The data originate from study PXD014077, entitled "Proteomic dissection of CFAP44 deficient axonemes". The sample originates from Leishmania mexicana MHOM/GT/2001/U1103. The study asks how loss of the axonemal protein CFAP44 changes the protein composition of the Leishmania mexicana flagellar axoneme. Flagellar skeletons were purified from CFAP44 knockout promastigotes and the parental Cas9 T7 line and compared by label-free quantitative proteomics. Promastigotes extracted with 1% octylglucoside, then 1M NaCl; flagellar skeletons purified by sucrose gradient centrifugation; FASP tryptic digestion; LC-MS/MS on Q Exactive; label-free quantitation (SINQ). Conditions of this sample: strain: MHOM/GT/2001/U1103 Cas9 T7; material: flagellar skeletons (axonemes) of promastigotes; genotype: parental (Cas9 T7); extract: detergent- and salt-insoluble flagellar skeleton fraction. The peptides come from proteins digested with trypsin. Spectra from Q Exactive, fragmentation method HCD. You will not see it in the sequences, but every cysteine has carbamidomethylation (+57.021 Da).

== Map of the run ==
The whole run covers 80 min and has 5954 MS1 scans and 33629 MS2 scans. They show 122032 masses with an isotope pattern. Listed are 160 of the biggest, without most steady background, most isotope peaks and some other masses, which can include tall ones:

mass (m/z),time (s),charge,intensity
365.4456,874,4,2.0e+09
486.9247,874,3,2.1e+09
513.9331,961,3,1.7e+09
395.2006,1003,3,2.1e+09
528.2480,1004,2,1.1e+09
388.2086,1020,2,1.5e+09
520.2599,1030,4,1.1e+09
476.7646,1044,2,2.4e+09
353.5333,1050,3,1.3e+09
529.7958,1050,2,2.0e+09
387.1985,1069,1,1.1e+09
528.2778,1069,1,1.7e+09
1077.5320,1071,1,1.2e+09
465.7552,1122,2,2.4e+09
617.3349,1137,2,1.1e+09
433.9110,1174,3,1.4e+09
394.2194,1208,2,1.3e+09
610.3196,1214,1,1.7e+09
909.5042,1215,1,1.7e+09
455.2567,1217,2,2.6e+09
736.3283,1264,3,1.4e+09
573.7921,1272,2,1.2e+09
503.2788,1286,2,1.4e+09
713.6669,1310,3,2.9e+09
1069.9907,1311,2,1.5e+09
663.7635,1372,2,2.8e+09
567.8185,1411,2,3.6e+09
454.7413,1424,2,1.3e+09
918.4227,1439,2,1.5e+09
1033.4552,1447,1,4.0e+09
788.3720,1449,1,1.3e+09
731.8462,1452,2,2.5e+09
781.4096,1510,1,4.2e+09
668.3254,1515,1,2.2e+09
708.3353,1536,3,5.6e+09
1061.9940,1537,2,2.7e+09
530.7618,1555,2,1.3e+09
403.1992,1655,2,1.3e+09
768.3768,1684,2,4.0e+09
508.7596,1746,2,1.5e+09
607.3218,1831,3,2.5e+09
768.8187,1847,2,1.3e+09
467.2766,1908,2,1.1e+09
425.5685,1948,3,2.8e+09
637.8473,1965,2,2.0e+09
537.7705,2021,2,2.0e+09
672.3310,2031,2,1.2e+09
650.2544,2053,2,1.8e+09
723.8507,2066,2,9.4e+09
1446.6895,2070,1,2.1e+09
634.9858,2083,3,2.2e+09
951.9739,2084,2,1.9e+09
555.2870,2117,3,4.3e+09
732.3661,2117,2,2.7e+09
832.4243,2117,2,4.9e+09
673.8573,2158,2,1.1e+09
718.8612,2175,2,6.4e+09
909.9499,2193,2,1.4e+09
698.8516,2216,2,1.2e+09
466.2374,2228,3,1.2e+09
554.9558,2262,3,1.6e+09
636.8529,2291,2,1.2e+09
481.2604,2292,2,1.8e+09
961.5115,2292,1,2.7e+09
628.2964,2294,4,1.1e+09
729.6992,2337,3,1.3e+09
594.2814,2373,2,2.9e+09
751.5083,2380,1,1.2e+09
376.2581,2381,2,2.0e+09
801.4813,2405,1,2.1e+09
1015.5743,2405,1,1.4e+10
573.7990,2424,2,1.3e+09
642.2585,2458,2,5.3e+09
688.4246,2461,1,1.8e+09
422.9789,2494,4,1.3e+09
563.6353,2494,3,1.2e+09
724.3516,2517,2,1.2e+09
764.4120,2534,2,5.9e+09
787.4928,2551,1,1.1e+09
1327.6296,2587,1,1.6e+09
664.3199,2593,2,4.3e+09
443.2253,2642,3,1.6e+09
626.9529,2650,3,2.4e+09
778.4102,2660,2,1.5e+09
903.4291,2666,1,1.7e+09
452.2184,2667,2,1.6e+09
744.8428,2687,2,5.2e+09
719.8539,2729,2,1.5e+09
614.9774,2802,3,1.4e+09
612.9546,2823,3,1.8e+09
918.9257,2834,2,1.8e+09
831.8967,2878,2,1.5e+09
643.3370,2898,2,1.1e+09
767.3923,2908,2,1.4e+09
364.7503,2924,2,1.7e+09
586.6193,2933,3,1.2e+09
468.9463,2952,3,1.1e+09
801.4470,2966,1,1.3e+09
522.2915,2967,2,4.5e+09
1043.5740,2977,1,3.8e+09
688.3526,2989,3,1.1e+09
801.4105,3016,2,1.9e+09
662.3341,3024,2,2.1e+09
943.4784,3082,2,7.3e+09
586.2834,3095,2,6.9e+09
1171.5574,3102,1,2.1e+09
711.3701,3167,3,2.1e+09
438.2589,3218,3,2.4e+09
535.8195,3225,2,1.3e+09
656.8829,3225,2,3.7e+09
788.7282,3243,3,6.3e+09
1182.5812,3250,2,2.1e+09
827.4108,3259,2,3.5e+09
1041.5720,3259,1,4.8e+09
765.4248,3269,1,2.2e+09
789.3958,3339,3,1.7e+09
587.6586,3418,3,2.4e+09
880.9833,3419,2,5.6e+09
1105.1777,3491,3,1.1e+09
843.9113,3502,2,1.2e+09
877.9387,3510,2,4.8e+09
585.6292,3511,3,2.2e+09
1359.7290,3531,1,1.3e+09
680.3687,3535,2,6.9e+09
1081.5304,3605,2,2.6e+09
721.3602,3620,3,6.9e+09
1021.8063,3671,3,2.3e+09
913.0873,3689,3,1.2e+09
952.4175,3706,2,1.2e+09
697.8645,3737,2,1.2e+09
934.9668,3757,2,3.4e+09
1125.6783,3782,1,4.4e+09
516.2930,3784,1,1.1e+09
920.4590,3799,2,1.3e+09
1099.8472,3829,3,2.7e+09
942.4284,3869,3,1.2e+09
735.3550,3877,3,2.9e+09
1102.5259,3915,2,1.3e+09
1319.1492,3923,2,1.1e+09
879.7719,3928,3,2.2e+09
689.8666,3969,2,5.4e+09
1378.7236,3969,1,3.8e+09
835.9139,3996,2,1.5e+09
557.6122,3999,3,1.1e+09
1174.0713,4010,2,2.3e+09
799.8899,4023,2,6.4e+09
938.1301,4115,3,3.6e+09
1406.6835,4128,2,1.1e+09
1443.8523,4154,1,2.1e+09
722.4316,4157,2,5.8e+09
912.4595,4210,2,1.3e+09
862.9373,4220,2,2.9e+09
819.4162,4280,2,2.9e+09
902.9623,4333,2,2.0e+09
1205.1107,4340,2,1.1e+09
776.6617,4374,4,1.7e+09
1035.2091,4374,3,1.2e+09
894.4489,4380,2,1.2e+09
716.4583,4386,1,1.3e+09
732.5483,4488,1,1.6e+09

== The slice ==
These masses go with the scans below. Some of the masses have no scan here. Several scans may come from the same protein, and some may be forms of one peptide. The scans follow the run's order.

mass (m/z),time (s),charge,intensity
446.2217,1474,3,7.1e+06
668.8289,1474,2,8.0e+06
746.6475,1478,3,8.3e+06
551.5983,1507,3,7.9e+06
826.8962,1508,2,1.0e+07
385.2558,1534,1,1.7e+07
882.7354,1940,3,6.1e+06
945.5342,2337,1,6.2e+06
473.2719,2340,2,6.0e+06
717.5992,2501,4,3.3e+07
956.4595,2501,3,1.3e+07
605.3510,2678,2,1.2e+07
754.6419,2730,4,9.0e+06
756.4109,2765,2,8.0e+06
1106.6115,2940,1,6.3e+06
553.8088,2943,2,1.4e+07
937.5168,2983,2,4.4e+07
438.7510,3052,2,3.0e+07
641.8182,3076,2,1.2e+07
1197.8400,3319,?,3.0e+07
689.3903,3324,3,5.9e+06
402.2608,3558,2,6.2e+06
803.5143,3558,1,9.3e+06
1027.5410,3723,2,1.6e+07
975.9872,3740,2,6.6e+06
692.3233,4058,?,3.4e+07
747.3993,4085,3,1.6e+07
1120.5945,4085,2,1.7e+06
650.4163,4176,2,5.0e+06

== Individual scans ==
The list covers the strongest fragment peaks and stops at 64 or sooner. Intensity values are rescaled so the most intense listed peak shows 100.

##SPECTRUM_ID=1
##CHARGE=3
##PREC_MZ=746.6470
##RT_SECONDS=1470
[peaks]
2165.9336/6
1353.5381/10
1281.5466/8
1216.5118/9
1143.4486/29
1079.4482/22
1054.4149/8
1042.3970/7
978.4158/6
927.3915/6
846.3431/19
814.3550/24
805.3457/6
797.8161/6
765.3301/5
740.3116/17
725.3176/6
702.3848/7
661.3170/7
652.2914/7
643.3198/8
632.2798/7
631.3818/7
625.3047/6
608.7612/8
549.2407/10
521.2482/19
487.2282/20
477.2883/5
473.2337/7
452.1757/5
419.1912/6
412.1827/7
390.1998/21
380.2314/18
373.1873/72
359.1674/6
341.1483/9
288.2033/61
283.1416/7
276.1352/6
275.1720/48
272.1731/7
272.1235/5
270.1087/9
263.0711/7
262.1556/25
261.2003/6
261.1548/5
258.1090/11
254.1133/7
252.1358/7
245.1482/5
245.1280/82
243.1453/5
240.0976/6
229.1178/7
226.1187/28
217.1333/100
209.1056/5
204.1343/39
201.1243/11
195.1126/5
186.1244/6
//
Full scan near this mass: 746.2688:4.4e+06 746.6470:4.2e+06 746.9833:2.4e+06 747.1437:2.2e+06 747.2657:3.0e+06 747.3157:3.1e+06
Possible sequences: unidentified

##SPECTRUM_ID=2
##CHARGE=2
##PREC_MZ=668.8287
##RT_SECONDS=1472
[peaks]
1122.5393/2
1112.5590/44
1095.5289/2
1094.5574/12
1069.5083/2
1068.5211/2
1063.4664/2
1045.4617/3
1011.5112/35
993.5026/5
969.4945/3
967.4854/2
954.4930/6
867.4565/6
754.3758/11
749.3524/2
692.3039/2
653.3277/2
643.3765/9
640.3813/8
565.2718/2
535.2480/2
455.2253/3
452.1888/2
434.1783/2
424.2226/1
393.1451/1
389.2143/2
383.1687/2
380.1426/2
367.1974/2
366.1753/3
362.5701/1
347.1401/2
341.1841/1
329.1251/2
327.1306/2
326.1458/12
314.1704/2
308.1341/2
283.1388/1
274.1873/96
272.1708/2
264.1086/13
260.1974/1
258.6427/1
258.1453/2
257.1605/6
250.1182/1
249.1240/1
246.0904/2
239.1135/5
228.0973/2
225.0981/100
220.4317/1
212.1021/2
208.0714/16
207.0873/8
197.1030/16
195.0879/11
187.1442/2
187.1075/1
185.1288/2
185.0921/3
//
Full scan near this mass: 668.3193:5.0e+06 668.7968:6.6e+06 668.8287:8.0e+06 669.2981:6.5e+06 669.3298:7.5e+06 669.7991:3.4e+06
Possible sequences:
1. SHTGSITTYDVR: secure
Peak assignments:
y(2) +VR: 274.1873
y(3) +D: 389.2143
y(5) +TY: 653.3277
y(6) +T: 754.3758
y(7) +I: 867.4565
y(8) +S: 954.4930
y(9) +G: 1011.5112
y(10) +T: 1112.5590
b(2) +SH: 225.0981
b(3) +T: 326.1458
b(4) +G: 383.1687
b(10): 1063.4664
y(2)-NH3: 257.1605
y(4)-NH3: 535.2480
y(9)-H2O: 993.5026
y(10)-H2O: 1094.5574
y(10)-NH3: 1095.5289
b(2)-H2O: 207.0873
b(3)-H2O: 308.1341
b(5)-H2O: 452.1888
b(6)-H2O: 565.2718
b(6)-H2O(2+): 283.1388
b(10)-H2O: 1045.4617
a(2): 197.1030
int HT: 239.1135
int GSI: 258.1453
int TYD: 380.1426

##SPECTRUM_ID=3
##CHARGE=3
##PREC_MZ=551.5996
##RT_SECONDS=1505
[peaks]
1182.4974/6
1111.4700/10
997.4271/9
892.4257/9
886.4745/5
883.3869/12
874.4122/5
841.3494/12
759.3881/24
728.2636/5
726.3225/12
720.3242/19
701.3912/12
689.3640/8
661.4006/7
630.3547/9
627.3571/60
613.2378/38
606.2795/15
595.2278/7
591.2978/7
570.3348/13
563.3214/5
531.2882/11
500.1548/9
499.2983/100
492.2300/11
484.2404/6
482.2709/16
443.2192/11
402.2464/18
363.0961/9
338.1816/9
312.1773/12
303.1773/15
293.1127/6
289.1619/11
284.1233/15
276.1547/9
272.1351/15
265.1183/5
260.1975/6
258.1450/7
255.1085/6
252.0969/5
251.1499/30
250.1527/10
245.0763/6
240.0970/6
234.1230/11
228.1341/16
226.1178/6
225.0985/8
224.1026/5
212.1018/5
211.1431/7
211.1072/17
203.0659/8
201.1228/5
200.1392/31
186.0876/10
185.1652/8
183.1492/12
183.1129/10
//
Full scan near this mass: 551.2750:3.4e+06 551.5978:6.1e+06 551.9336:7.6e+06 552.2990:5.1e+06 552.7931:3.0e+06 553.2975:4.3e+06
Possible sequences:
1. IHSCDLDGQGAPINR: secure
Peak assignments:
y(2) +NR: 289.1619
y(3) +I: 402.2464
y(4) +P: 499.2983
y(4)(2+): 250.1527
y(5) +A: 570.3348
y(6) +G: 627.3571
b(2) +IH: 251.1499
b(3) +S: 338.1816
b(5) +CD: 613.2378
b(6) +L: 726.3225
b(7) +D: 841.3494
y(2)-NH3: 272.1351
y(4)-NH3: 482.2709
b(5)-H2O: 595.2278
int PI-CO: 183.1492
int GQ: 186.0876
int PI: 211.1431
int HS: 225.0985
int GAP: 226.1178
int SCD: 363.0961
int HSCD: 500.1548
Likely also present: NLDPAVTDEK (2+, m/z 551.27): b(2) 228.1341, y(2) 276.1547, y(4) 492.2300, y(5) 591.2978, y(7) 759.3881, y(8) 874.4122

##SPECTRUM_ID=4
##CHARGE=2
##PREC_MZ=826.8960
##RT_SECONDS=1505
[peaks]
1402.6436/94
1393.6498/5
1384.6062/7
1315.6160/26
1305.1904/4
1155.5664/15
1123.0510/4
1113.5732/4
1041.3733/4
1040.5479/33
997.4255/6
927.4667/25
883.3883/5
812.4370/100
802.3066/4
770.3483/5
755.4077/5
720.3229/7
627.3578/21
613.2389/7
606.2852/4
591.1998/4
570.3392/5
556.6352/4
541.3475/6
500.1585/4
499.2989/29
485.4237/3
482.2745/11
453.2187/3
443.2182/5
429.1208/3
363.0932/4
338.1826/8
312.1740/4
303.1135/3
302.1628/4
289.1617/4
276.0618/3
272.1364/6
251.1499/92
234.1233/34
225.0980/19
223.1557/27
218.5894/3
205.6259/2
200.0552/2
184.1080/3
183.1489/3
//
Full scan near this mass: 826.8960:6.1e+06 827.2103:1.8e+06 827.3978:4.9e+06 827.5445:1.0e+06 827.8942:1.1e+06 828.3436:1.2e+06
The same neutral mass as scan 3, in a different charge state and at about the same time. The peaks in common include that scan's b(2), b(3), b(5), y(2), y(4), y(5) and y(6).
Possible sequences:
1. IHSCDLDGQGAPINR: secure
Peak assignments:
y(2) +NR: 289.1617
y(4) +PI: 499.2989
y(5) +A: 570.3392
y(6) +G: 627.3578
y(8) +GQ: 812.4370
y(9) +D: 927.4667
y(10) +L: 1040.5479
y(11) +D: 1155.5664
y(12) +C: 1315.6160
y(13) +S: 1402.6436
y(14)(2+) +H: 770.3483
b(2) +IH: 251.1499
b(3) +S: 338.1826
b(5) +CD: 613.2389
y(2)-NH3: 272.1364
y(4)-NH3: 482.2745
a(2): 223.1557
int HS: 225.0980
int HSCD: 500.1585
Likely also present: SDNGPANNYNYMHR (2+, m/z 826.85): y(3) 443.2182, y(4) 606.2852, y(5) 720.3229, y(6) 883.3883, y(7) 997.4255

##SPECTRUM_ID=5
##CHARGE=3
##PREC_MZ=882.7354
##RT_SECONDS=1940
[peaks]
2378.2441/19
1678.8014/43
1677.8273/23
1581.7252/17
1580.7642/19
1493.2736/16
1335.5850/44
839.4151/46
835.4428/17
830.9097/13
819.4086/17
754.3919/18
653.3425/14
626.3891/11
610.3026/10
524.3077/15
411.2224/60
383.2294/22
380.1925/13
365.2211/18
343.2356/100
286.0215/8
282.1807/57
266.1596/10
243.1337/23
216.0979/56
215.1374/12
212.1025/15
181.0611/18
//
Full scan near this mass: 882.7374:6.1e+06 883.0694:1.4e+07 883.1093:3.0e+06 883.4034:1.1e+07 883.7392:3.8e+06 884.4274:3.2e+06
Possible sequences: none found

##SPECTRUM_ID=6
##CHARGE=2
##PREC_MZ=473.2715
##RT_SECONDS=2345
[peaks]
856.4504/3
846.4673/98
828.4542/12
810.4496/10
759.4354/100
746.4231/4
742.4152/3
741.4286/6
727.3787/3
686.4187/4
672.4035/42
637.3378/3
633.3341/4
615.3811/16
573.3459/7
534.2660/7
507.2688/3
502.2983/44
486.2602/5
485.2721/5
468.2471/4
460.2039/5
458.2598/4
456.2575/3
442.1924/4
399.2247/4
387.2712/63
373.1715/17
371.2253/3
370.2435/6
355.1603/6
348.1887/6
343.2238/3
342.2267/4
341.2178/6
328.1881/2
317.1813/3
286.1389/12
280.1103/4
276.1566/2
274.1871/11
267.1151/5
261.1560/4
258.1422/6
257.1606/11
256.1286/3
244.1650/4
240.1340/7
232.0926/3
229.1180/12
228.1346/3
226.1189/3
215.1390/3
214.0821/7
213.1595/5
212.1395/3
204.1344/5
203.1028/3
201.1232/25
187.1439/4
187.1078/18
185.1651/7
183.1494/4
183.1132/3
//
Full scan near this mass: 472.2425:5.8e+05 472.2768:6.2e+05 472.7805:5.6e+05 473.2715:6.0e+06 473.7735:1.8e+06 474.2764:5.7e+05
Possible sequences:
1. VSSGLDLVR: secure
Peak assignments:
y(2) +VR: 274.1871
y(3) +L: 387.2712
y(4) +D: 502.2983
y(5) +L: 615.3811
y(6) +G: 672.4035
y(7) +S: 759.4354
y(8) +S: 846.4673
b(2) +VS: 187.1078
y(2)-NH3: 257.1606
y(3)-NH3: 370.2435
y(4)-NH3: 485.2721
y(6)-NH3(2+): 328.1881
y(7)-H2O: 741.4286
y(7)-NH3: 742.4152
y(8)-H2O: 828.4542
b(3)-H2O: 256.1286
int LV-CO: 185.1651
int LD-CO: 201.1232
int LV: 213.1595
int SSG-H2O: 214.0821
int LD: 229.1180
int SSG: 232.0926
int SGL-H2O: 240.1340
int SGL: 258.1422
int GLD: 286.1389
int SGLD: 373.1715
int GLDL: 399.2247

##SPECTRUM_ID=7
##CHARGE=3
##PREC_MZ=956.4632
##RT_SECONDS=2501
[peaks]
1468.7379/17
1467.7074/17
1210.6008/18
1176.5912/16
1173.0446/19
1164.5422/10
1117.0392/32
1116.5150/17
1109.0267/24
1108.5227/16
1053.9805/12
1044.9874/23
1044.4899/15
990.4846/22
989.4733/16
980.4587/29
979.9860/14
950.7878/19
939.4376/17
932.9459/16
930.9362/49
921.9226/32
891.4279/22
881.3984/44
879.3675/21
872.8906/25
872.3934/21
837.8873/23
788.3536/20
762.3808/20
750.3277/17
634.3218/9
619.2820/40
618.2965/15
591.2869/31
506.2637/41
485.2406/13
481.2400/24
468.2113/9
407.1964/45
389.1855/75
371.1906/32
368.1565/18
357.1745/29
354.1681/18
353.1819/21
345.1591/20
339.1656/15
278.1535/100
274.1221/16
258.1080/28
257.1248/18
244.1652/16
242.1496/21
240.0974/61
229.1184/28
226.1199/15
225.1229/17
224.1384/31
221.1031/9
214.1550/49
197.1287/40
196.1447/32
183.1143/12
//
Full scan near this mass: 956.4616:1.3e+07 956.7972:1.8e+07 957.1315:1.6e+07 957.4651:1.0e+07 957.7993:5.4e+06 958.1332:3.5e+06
Possible sequences:
1. QLEQHMEGERPQEVSVVEQQVEMK: probable
Peak assignments:
y(2) +MK: 278.1535
y(3) +E: 407.1964
y(4) +V: 506.2637
y(5) +Q: 634.3218
y(6) +Q: 762.3808
y(7) +E: 891.4279
y(8) +V: 990.4846
y(10) +SV: 1176.5912
b(2) +QL: 242.1496
b(3) +E: 371.1906
b(16)(2+): 939.4376
y(3)-H2O: 389.1855
b(2)-H2O: 224.1384
b(2)-NH3: 225.1229
b(3)-H2O: 353.1819
b(3)-NH3: 354.1681
b(4)-H2O: 481.2400
b(5)-H2O: 618.2965
b(5)-NH3: 619.2820
b(6)-NH3: 750.3277
b(7)-NH3: 879.3675
b(8)-H2O(2+): 468.2113
b(13)-NH3(2+): 788.3536
b(14)-NH3(2+): 837.8873
b(15)-NH3(2+): 881.3984
b(16)-NH3(2+): 930.9362
b(17)-H2O(2+): 979.9860
b(17)-NH3(2+): 980.4587
b(18)-H2O(2+): 1044.4899
b(18)-NH3(2+): 1044.9874
b(19)-H2O(2+): 1108.5227
b(19)-NH3(2+): 1109.0267
b(20)-NH3(2+): 1173.0446
a(2): 214.1550
prec-NH3(3+): 950.7878
int PQ: 226.1199
int EV: 229.1184
int EQ-H2O: 240.0974
int QQ: 257.1248
int EQ: 258.1080
int QEV-H2O: 339.1656
int QEV: 357.1745

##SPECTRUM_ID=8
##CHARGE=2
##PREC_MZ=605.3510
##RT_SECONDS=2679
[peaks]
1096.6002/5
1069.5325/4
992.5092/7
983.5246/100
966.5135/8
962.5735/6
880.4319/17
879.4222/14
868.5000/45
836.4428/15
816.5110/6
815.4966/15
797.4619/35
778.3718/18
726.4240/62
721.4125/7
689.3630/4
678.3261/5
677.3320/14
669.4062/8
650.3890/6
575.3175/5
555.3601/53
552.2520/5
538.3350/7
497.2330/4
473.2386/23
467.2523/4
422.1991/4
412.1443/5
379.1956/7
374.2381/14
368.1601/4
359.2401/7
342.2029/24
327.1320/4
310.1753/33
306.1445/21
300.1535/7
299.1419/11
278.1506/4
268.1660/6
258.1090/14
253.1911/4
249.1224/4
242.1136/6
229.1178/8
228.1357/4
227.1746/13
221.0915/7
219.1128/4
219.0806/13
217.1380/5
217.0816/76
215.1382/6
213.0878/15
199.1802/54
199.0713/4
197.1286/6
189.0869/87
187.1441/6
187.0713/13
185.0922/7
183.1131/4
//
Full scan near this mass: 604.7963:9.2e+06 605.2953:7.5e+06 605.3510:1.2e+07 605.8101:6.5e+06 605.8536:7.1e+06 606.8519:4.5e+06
Possible sequences:
1. LLDAAGNPVALR: secure
Peak assignments:
y(3) +ALR: 359.2401
y(5) +PV: 555.3601
y(6) +N: 669.4062
y(7) +G: 726.4240
y(8) +A: 797.4619
y(9) +A: 868.5000
y(10) +D: 983.5246
y(11) +L: 1096.6002
b(2) +LL: 227.1746
b(3) +D: 342.2029
y(5)-NH3: 538.3350
a(2): 199.1802
int DA: 187.0713
int PV: 197.1286
int LD: 229.1178
int DAA: 258.1090
int PVA: 268.1660
int LDA: 300.1535
Likely also present: SELTTGFYYK (2+, m/z 604.80): b(2) 217.0816, y(2) 310.1753, y(3) 473.2386, y(5) 677.3320, y(6) 778.3718, y(7) 879.4222, y(8) 992.5092

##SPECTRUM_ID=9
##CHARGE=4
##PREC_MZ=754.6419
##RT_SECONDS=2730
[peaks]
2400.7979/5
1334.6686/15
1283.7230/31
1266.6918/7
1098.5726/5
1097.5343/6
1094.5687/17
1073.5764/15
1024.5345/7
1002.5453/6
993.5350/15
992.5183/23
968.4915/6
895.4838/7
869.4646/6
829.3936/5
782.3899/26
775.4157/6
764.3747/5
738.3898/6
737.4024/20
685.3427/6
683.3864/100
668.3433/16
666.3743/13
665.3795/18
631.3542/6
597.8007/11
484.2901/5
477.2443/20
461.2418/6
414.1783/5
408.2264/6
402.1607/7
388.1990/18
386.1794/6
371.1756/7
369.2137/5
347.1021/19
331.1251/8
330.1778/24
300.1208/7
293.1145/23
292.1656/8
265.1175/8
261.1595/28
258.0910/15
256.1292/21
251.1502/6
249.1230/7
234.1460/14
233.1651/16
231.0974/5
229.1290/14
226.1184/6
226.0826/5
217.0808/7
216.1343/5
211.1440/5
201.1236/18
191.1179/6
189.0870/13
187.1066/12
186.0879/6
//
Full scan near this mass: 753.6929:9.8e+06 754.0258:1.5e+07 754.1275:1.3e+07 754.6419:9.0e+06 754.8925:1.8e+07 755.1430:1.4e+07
Possible sequences:
1. TVYEYKPCIYESAKPIANIKEEELK: uncertain
Peak assignments:
y(6): 775.4157
y(8) +NI: 1002.5453
y(9) +A: 1073.5764
y(11) +PI: 1283.7230
b(2) +TV: 201.1236
y(11)-NH3: 1266.6918

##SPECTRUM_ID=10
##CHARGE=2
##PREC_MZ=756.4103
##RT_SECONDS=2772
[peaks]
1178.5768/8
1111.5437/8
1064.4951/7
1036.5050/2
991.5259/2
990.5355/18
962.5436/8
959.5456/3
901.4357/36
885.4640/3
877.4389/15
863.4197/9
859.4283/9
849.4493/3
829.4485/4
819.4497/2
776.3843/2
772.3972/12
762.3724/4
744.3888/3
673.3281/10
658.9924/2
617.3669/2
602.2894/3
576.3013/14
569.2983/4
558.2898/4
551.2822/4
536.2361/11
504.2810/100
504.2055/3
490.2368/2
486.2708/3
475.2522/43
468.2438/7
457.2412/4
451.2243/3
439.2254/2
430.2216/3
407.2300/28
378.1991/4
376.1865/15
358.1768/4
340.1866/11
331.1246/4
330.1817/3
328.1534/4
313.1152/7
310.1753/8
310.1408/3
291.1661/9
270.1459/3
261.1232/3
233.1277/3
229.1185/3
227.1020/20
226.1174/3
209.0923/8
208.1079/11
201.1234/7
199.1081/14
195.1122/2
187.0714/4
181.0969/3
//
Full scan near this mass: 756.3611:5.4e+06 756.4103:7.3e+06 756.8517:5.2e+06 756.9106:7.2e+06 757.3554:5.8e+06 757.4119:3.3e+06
Possible sequences:
1. QPTPELQTLPPYK: secure
Peak assignments:
y(2) +YK: 310.1753
y(3) +P: 407.2300
y(4) +P: 504.2810
y(5) +L: 617.3669
y(8) +LQT: 959.5456
b(2) +QP: 226.1174
y(4)-H2O: 486.2708
y(7)-NH3: 829.4485
b(2)-H2O: 208.1079
b(2)-NH3: 209.0923
b(3)-NH3: 310.1408
b(5)-NH3: 536.2361
b(7)-H2O: 776.3843
b(8)-H2O: 877.4389
b(9)-H2O: 990.5355
b(9)-NH3: 991.5259
int PEL: 340.1866
int PPY: 358.1768
int PELQ: 468.2438

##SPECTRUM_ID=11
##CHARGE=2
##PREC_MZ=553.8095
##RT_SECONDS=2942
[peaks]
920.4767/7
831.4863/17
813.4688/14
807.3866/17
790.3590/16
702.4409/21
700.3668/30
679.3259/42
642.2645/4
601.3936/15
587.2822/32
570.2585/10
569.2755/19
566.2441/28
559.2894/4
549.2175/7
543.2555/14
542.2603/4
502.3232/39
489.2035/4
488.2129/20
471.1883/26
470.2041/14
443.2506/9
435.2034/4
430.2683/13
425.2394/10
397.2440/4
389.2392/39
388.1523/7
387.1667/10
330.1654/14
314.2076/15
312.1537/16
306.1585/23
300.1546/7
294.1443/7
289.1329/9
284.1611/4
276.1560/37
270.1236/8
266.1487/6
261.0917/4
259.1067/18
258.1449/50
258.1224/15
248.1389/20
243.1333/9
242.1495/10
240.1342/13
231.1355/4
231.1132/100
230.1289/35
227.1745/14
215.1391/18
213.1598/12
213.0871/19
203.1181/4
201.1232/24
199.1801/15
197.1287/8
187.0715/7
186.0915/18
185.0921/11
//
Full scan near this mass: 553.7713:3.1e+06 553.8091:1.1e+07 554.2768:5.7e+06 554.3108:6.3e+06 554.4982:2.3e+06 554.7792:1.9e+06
Possible sequences:
1. QFETVLLEK: secure
Peak assignments:
y(2) +EK: 276.1560
y(3) +L: 389.2392
y(4) +L: 502.3232
y(5) +V: 601.3936
y(6) +T: 702.4409
y(7) +E: 831.4863
y(2)-H2O: 258.1449
y(7)-H2O: 813.4688
b(2)-H2O: 258.1224
b(2)-NH3: 259.1067
b(3)-H2O: 387.1667
b(3)-NH3: 388.1523
b(4)-H2O: 488.2129
b(4)-NH3: 489.2035
b(5)-H2O: 587.2822
b(6)-H2O: 700.3668
a(2): 248.1389
int ETV-H2O: 312.1537
int TVL: 314.2076
int ETV: 330.1654
int ETVL: 443.2506

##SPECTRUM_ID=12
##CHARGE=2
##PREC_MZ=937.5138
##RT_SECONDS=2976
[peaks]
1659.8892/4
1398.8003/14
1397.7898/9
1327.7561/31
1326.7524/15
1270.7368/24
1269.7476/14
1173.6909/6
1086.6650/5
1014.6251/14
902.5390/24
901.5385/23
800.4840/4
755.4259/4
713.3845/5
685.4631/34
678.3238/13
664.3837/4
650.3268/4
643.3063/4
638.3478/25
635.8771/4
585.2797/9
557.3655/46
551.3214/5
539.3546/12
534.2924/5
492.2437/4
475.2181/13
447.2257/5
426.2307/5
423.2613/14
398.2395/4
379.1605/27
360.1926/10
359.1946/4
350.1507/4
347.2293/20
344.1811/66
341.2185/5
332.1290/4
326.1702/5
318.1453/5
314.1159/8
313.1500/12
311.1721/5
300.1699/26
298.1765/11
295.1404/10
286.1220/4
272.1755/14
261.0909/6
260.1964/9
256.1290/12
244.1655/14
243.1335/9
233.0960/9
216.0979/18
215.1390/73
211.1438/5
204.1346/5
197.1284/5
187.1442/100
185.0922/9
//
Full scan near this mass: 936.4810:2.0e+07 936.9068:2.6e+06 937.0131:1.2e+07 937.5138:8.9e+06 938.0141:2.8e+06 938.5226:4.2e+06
Possible sequences: unknown

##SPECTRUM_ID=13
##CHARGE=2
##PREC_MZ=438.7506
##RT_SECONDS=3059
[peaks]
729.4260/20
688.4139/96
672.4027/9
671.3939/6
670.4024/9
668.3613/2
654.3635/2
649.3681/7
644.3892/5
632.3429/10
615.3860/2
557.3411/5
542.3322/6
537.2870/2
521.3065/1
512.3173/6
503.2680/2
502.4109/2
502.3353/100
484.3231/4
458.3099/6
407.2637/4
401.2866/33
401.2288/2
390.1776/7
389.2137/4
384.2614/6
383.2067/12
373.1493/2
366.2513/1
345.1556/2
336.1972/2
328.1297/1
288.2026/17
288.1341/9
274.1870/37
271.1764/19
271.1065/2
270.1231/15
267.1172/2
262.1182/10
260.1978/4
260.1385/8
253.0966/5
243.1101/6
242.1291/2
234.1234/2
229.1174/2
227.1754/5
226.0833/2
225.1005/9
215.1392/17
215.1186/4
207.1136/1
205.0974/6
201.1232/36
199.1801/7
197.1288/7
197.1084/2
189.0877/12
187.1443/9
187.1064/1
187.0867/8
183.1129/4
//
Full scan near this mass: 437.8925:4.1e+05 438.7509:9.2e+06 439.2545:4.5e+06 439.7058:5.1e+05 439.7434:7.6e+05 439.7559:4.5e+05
Possible sequences:
1. FGGLLDVR: favoured
2. STWTLLR: outside chance
Peak assignments (top candidate):
y(2) +VR: 274.1870
y(3) +D: 389.2137
y(5) +LL: 615.3860
y(6) +G: 672.4027
y(7) +G: 729.4260
b(2) +FG: 205.0974
b(3) +G: 262.1182
b(2)-H2O: 187.0867
a(3): 234.1234

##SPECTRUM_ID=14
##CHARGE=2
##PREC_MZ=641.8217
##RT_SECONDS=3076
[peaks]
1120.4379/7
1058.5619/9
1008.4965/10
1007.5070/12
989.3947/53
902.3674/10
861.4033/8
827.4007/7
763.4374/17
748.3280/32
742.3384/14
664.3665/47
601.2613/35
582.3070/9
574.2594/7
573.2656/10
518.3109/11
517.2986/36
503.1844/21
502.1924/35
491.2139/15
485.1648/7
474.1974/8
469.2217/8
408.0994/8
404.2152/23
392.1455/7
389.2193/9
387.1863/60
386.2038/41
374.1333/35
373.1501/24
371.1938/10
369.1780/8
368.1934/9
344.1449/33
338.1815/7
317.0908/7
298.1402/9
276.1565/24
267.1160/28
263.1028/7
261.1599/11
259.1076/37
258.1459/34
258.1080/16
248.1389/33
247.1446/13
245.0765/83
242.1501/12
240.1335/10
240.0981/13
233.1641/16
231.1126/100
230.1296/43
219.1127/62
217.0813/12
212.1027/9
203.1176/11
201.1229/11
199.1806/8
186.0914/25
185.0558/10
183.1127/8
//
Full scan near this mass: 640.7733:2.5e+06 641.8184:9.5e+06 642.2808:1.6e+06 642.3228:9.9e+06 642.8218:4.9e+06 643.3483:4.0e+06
Possible sequences:
1. QFDEVFLQEK: secure
Peak assignments:
y(2) +EK: 276.1565
y(3) +Q: 404.2152
y(4) +L: 517.2986
y(5) +F: 664.3665
y(6) +V: 763.4374
y(8) +DE: 1007.5070
y(2)-H2O: 258.1459
y(3)-H2O: 386.2038
y(3)-NH3: 387.1863
b(2)-NH3: 259.1076
b(3)-H2O: 373.1501
b(3)-NH3: 374.1333
b(4)-H2O: 502.1924
b(5)-H2O: 601.2613
b(6)-H2O: 748.3280
a(2): 248.1389
int DE-CO: 217.0813
int FL-CO: 233.1641
int QE-H2O: 240.0981
int LQ: 242.1501
int DE: 245.0765
int VF: 247.1446
int QE: 258.1080
int FL: 261.1599
int FD: 263.1028
int DEV: 344.1449
int LQE: 371.1938
int FLQ: 389.2193
int FDE: 392.1455
int FDEV: 491.2139

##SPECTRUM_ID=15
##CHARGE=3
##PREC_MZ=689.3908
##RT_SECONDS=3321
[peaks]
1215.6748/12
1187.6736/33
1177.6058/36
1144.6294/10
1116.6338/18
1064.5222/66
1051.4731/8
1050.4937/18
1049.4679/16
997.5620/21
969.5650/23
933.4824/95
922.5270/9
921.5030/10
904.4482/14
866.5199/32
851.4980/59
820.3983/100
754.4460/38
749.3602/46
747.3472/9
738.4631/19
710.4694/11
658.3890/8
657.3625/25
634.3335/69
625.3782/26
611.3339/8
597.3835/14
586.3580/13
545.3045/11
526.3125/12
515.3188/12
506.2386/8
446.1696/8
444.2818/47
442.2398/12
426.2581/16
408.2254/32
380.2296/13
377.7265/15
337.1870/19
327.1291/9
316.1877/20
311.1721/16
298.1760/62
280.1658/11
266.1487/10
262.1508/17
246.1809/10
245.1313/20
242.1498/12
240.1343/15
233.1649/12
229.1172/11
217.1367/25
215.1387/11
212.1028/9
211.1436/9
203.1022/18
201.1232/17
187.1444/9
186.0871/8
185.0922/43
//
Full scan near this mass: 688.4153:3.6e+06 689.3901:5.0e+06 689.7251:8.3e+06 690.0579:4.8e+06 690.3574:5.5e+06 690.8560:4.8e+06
Possible sequences:
1. LRQQVIQMFAPPAAAPTVK: secure
Peak assignments:
y(2) +VK: 246.1809
y(4) +PT: 444.2818
y(5) +A: 515.3188
y(6) +A: 586.3580
y(8) +PA: 754.4460
y(8)(2+): 377.7265
y(9) +P: 851.4980
y(10) +A: 922.5270
b(4): 526.3125
b(5) +V: 625.3782
b(6) +I: 738.4631
b(7) +Q: 866.5199
b(8) +M: 997.5620
b(9) +F: 1144.6294
b(10) +A: 1215.6748
a(5): 597.3835
a(6): 710.4694
a(8): 969.5650
a(9): 1116.6338
a(10): 1187.6736
int PAA: 240.1343
int APP: 266.1487
int PTV-H2O: 280.1658
int PTV: 298.1760
int PAAA: 311.1721
int APPA: 337.1870
int PPAAA: 408.2254
Likely also present: TTLMLADQMISR (2+, m/z 690.36): b(2) 203.1022, y(2) 262.1508, b(3) 316.1877, y(5) 634.3335, y(6) 749.3602, y(7) 820.3983, y(8) 933.4824, y(9) 1064.5222, y(10) 1177.6058

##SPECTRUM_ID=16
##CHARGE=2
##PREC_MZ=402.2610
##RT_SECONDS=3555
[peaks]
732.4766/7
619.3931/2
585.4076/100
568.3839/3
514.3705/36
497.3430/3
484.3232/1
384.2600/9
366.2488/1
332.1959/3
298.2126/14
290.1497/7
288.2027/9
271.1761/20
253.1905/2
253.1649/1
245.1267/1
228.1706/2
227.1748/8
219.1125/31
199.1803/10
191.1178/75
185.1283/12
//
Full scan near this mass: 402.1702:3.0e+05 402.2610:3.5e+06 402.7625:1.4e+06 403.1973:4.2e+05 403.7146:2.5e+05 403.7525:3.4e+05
Possible sequences:
1. AFALLLR: secure
Peak assignments:
y(2) +LR: 288.2027
y(4) +LL: 514.3705
y(5) +A: 585.4076
y(6) +F: 732.4766
b(2) +AF: 219.1125
b(3) +A: 290.1497
y(2)-NH3: 271.1761
y(3)-NH3: 384.2600
y(4)-NH3: 497.3430
y(5)-NH3: 568.3839
a(2): 191.1178
int AL: 185.1283
int LL-CO: 199.1803
int LL: 227.1748
int ALL: 298.2126
int FAL: 332.1959

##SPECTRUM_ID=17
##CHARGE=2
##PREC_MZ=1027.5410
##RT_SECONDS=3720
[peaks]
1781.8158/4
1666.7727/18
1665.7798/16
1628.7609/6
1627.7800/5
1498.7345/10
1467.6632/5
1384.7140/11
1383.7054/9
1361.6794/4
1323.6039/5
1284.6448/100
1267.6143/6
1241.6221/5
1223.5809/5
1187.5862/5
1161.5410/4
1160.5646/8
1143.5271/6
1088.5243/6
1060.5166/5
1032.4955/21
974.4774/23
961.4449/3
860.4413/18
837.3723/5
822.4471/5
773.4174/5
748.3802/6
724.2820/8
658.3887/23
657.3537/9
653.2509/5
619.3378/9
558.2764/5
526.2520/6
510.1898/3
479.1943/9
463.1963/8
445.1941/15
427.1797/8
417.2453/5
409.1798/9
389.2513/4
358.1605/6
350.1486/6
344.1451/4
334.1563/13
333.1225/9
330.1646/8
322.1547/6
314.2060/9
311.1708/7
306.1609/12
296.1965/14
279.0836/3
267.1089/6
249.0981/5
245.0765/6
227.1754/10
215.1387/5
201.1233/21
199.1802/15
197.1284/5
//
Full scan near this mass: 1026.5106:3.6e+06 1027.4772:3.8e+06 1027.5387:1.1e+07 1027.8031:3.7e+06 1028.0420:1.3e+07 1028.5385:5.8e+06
Possible sequences:
1. LISLEDVPVNPEETETIR: secure
Peak assignments:
y(3) +TIR: 389.2513
y(5) +TE: 619.3378
y(6) +E: 748.3802
y(8) +PE: 974.4774
y(9) +N: 1088.5243
y(10) +V: 1187.5862
y(11) +P: 1284.6448
y(12) +V: 1383.7054
y(13) +D: 1498.7345
y(14) +E: 1627.7800
b(2) +LI: 227.1754
b(3) +S: 314.2060
y(11)-NH3: 1267.6143
b(3)-H2O: 296.1965
a(2): 199.1802
int PVN: 311.1708
int SLE: 330.1646
int EDV: 344.1451
int LED: 358.1605
int SLED: 445.1941
y(12) 13C: 1384.7140

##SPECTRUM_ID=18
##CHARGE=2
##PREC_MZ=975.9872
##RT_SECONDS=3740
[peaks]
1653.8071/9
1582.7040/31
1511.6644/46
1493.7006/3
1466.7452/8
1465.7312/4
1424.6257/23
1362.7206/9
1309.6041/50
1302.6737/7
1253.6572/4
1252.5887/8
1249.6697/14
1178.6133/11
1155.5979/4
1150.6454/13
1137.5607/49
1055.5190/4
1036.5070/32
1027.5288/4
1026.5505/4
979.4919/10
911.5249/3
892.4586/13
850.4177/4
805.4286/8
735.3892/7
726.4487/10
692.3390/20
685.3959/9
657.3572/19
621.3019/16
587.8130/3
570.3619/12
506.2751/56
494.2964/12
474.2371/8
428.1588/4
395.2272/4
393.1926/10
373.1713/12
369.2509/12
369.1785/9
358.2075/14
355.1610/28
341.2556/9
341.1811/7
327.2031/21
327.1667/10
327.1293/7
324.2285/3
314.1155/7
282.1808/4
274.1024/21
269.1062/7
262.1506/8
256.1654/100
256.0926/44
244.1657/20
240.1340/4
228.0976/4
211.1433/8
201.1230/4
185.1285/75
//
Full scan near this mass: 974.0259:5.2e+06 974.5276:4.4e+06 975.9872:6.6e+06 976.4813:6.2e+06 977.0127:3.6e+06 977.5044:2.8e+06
Possible sequences:
1. AIALASDGDTGSSLADLMSR: probable
Peak assignments:
y(2) +SR: 262.1506
y(3) +M: 393.1926
y(4) +L: 506.2751
y(5) +D: 621.3019
y(6) +A: 692.3390
y(7) +L: 805.4286
y(8) +S: 892.4586
y(9) +S: 979.4919
y(10) +G: 1036.5070
y(11) +T: 1137.5607
y(12) +D: 1252.5887
y(13) +G: 1309.6041
y(14) +D: 1424.6257
y(15) +S: 1511.6644
y(16) +A: 1582.7040
b(2) +AI: 185.1285
b(3) +A: 256.1654
b(4) +L: 369.2509
a(4): 341.2556
int SL: 201.1230
int ASD-H2O: 256.0926
int ASD: 274.1024

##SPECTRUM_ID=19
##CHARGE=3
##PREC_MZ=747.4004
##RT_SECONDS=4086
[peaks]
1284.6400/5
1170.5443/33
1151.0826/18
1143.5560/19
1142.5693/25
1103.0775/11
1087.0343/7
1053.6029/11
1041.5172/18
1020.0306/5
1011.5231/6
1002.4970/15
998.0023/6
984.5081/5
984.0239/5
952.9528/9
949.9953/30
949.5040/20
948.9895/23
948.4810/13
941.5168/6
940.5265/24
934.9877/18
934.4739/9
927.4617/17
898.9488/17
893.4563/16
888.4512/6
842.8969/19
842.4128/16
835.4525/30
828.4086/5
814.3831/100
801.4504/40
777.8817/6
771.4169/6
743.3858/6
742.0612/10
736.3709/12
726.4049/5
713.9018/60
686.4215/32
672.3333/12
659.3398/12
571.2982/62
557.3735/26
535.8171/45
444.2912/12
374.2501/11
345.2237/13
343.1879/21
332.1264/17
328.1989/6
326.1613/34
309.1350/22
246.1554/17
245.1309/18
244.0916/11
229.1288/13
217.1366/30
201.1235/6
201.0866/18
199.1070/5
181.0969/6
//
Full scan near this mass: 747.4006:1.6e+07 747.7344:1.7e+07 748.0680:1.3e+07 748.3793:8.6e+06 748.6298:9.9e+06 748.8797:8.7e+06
Possible sequences:
1. WRLDQDINELRDELVVAR: secure
Peak assignments:
y(2) +AR: 246.1554
y(3) +V: 345.2237
y(4) +V: 444.2912
y(5) +L: 557.3735
y(6) +E: 686.4215
y(7) +D: 801.4504
y(9)(2+) +LR: 535.8171
y(12)(2+) +INE: 713.9018
y(13)(2+) +D: 771.4169
y(14)(2+) +Q: 835.4525
y(16)(2+) +LD: 949.5040
b(2) +WR: 343.1879
b(4) +LD: 571.2982
b(6) +QD: 814.3831
b(7) +I: 927.4617
b(8) +N: 1041.5172
b(9) +E: 1170.5443
b(12)(2+) +LRD: 777.8817
b(13)(2+) +E: 842.4128
b(14)(2+) +L: 898.9488
b(15)(2+) +V: 948.4810
b(16)(2+) +V: 998.0023
y(2)-NH3: 229.1288
y(3)-NH3: 328.1989
y(8)-NH3: 940.5265
y(9)-NH3: 1053.6029
b(2)-NH3: 326.1613
int DQ: 244.0916
b(15)(2+) 13C: 948.9895

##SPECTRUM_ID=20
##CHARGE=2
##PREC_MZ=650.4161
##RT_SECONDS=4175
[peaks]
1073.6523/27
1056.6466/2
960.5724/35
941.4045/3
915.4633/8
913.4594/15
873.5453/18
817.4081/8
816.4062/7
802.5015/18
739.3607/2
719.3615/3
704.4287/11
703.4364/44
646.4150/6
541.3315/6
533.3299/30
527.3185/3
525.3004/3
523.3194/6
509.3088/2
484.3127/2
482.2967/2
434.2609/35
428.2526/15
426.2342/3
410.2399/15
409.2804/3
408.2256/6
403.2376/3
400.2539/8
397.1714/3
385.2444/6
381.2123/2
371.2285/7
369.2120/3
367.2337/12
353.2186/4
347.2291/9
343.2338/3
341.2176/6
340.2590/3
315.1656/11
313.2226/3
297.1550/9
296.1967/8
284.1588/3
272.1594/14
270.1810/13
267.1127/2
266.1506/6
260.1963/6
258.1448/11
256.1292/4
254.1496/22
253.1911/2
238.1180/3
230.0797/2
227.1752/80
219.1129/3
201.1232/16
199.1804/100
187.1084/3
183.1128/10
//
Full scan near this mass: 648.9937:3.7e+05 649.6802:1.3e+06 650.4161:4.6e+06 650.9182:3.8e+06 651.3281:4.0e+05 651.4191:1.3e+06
Possible sequences:
1. ILLSAVGIVSSIK: secure
Peak assignments:
y(2) +IK: 260.1963
y(3) +S: 347.2291
y(4) +S: 434.2609
y(5) +V: 533.3299
y(6) +I: 646.4150
y(7) +G: 703.4364
y(8) +V: 802.5015
y(9) +A: 873.5453
y(10) +S: 960.5724
y(11) +L: 1073.6523
b(2) +IL: 227.1752
b(3) +L: 340.2590
b(4)-H2O: 409.2804
a(2): 199.1804
int LS-H2O: 183.1128
int VS: 187.1084
int LS: 201.1232
int LSA-H2O: 254.1496
int SAV: 258.1448
int VGI: 270.1810
int LSA: 272.1594
int SAVG: 315.1656
int AVGI: 341.2176
int LSAV: 371.2285
int LLSA: 385.2444

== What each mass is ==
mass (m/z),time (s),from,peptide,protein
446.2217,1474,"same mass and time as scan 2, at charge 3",SHTGSITTYDVR,PH domain-containing protein (E9AXX5)
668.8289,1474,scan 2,SHTGSITTYDVR,PH domain-containing protein (E9AXX5)
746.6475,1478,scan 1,unlabelled,-
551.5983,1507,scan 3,IHSCDLDGQGAPINR,PH domain-containing protein (E9AXX5)
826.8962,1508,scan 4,IHSCDLDGQGAPINR,PH domain-containing protein (E9AXX5)
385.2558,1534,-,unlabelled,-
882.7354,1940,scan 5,unlabelled,-
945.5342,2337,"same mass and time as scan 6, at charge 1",VSSGLDLVR,PH domain-containing protein (E9AXX5)
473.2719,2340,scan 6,VSSGLDLVR,PH domain-containing protein (E9AXX5)
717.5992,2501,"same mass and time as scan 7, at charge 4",QLEQHMEGERPQEVSVVEQQVEMK,PH domain-containing protein (E9AXX5)
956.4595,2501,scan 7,QLEQHMEGERPQEVSVVEQQVEMK,PH domain-containing protein (E9AXX5)
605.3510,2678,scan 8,LLDAAGNPVALR,IQ calmodulin-binding motif family protein (E9AWX8)
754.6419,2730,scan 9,TVYEYKPCIYESAKPIANIKEEELK (uncertain),"PH domain-containing protein (E9AXX5), if the peptide is right"
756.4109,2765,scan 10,QPTPELQTLPPYK,PH domain-containing protein (E9AXX5)
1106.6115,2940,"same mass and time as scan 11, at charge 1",QFETVLLEK,PH domain-containing protein (E9AXX5)
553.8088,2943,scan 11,QFETVLLEK,PH domain-containing protein (E9AXX5)
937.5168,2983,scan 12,unlabelled,-
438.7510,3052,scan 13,FGGLLDVR (uncertain),"PH domain-containing protein (E9AXX5), if the peptide is right"
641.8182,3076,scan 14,QFDEVFLQEK,PH domain-containing protein (E9AXX5)
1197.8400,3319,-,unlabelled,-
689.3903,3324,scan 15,LRQQVIQMFAPPAAAPTVK,IQ calmodulin-binding motif family protein (E9AWX8)
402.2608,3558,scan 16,AFALLLR,PH domain-containing protein (E9AXX5)
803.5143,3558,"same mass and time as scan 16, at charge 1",AFALLLR,PH domain-containing protein (E9AXX5)
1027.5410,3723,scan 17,LISLEDVPVNPEETETIR,PH domain-containing protein (E9AXX5)
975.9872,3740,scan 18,AIALASDGDTGSSLADLMSR,IQ calmodulin-binding motif family protein (E9AWX8)
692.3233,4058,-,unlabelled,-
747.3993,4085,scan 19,WRLDQDINELRDELVVAR,PH domain-containing protein (E9AXX5)
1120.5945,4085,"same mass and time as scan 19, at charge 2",WRLDQDINELRDELVVAR,PH domain-containing protein (E9AXX5)
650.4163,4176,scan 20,ILLSAVGIVSSIK,PH domain-containing protein (E9AXX5)

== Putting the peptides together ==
- Scans 2, 3, 4, 6, 7, 10, 11, 14, 16, 17, 19 and 20: 11 peptides of PH domain-containing protein (LMXM_25_2410, E9AXX5). These scans cover residues 189-210, 266-278, 363-380, 615-632, 634-643, 733-747, 814-820, 855-878 and 923-943 of its 961 residues. Scans 9 and 13 may belong here too.
- Scans 8, 15 and 18: 3 peptides of IQ calmodulin-binding motif family protein (LMXM_24_1350, E9AWX8). These scans cover residues 277-296, 448-459 and 503-521 of its 888 residues.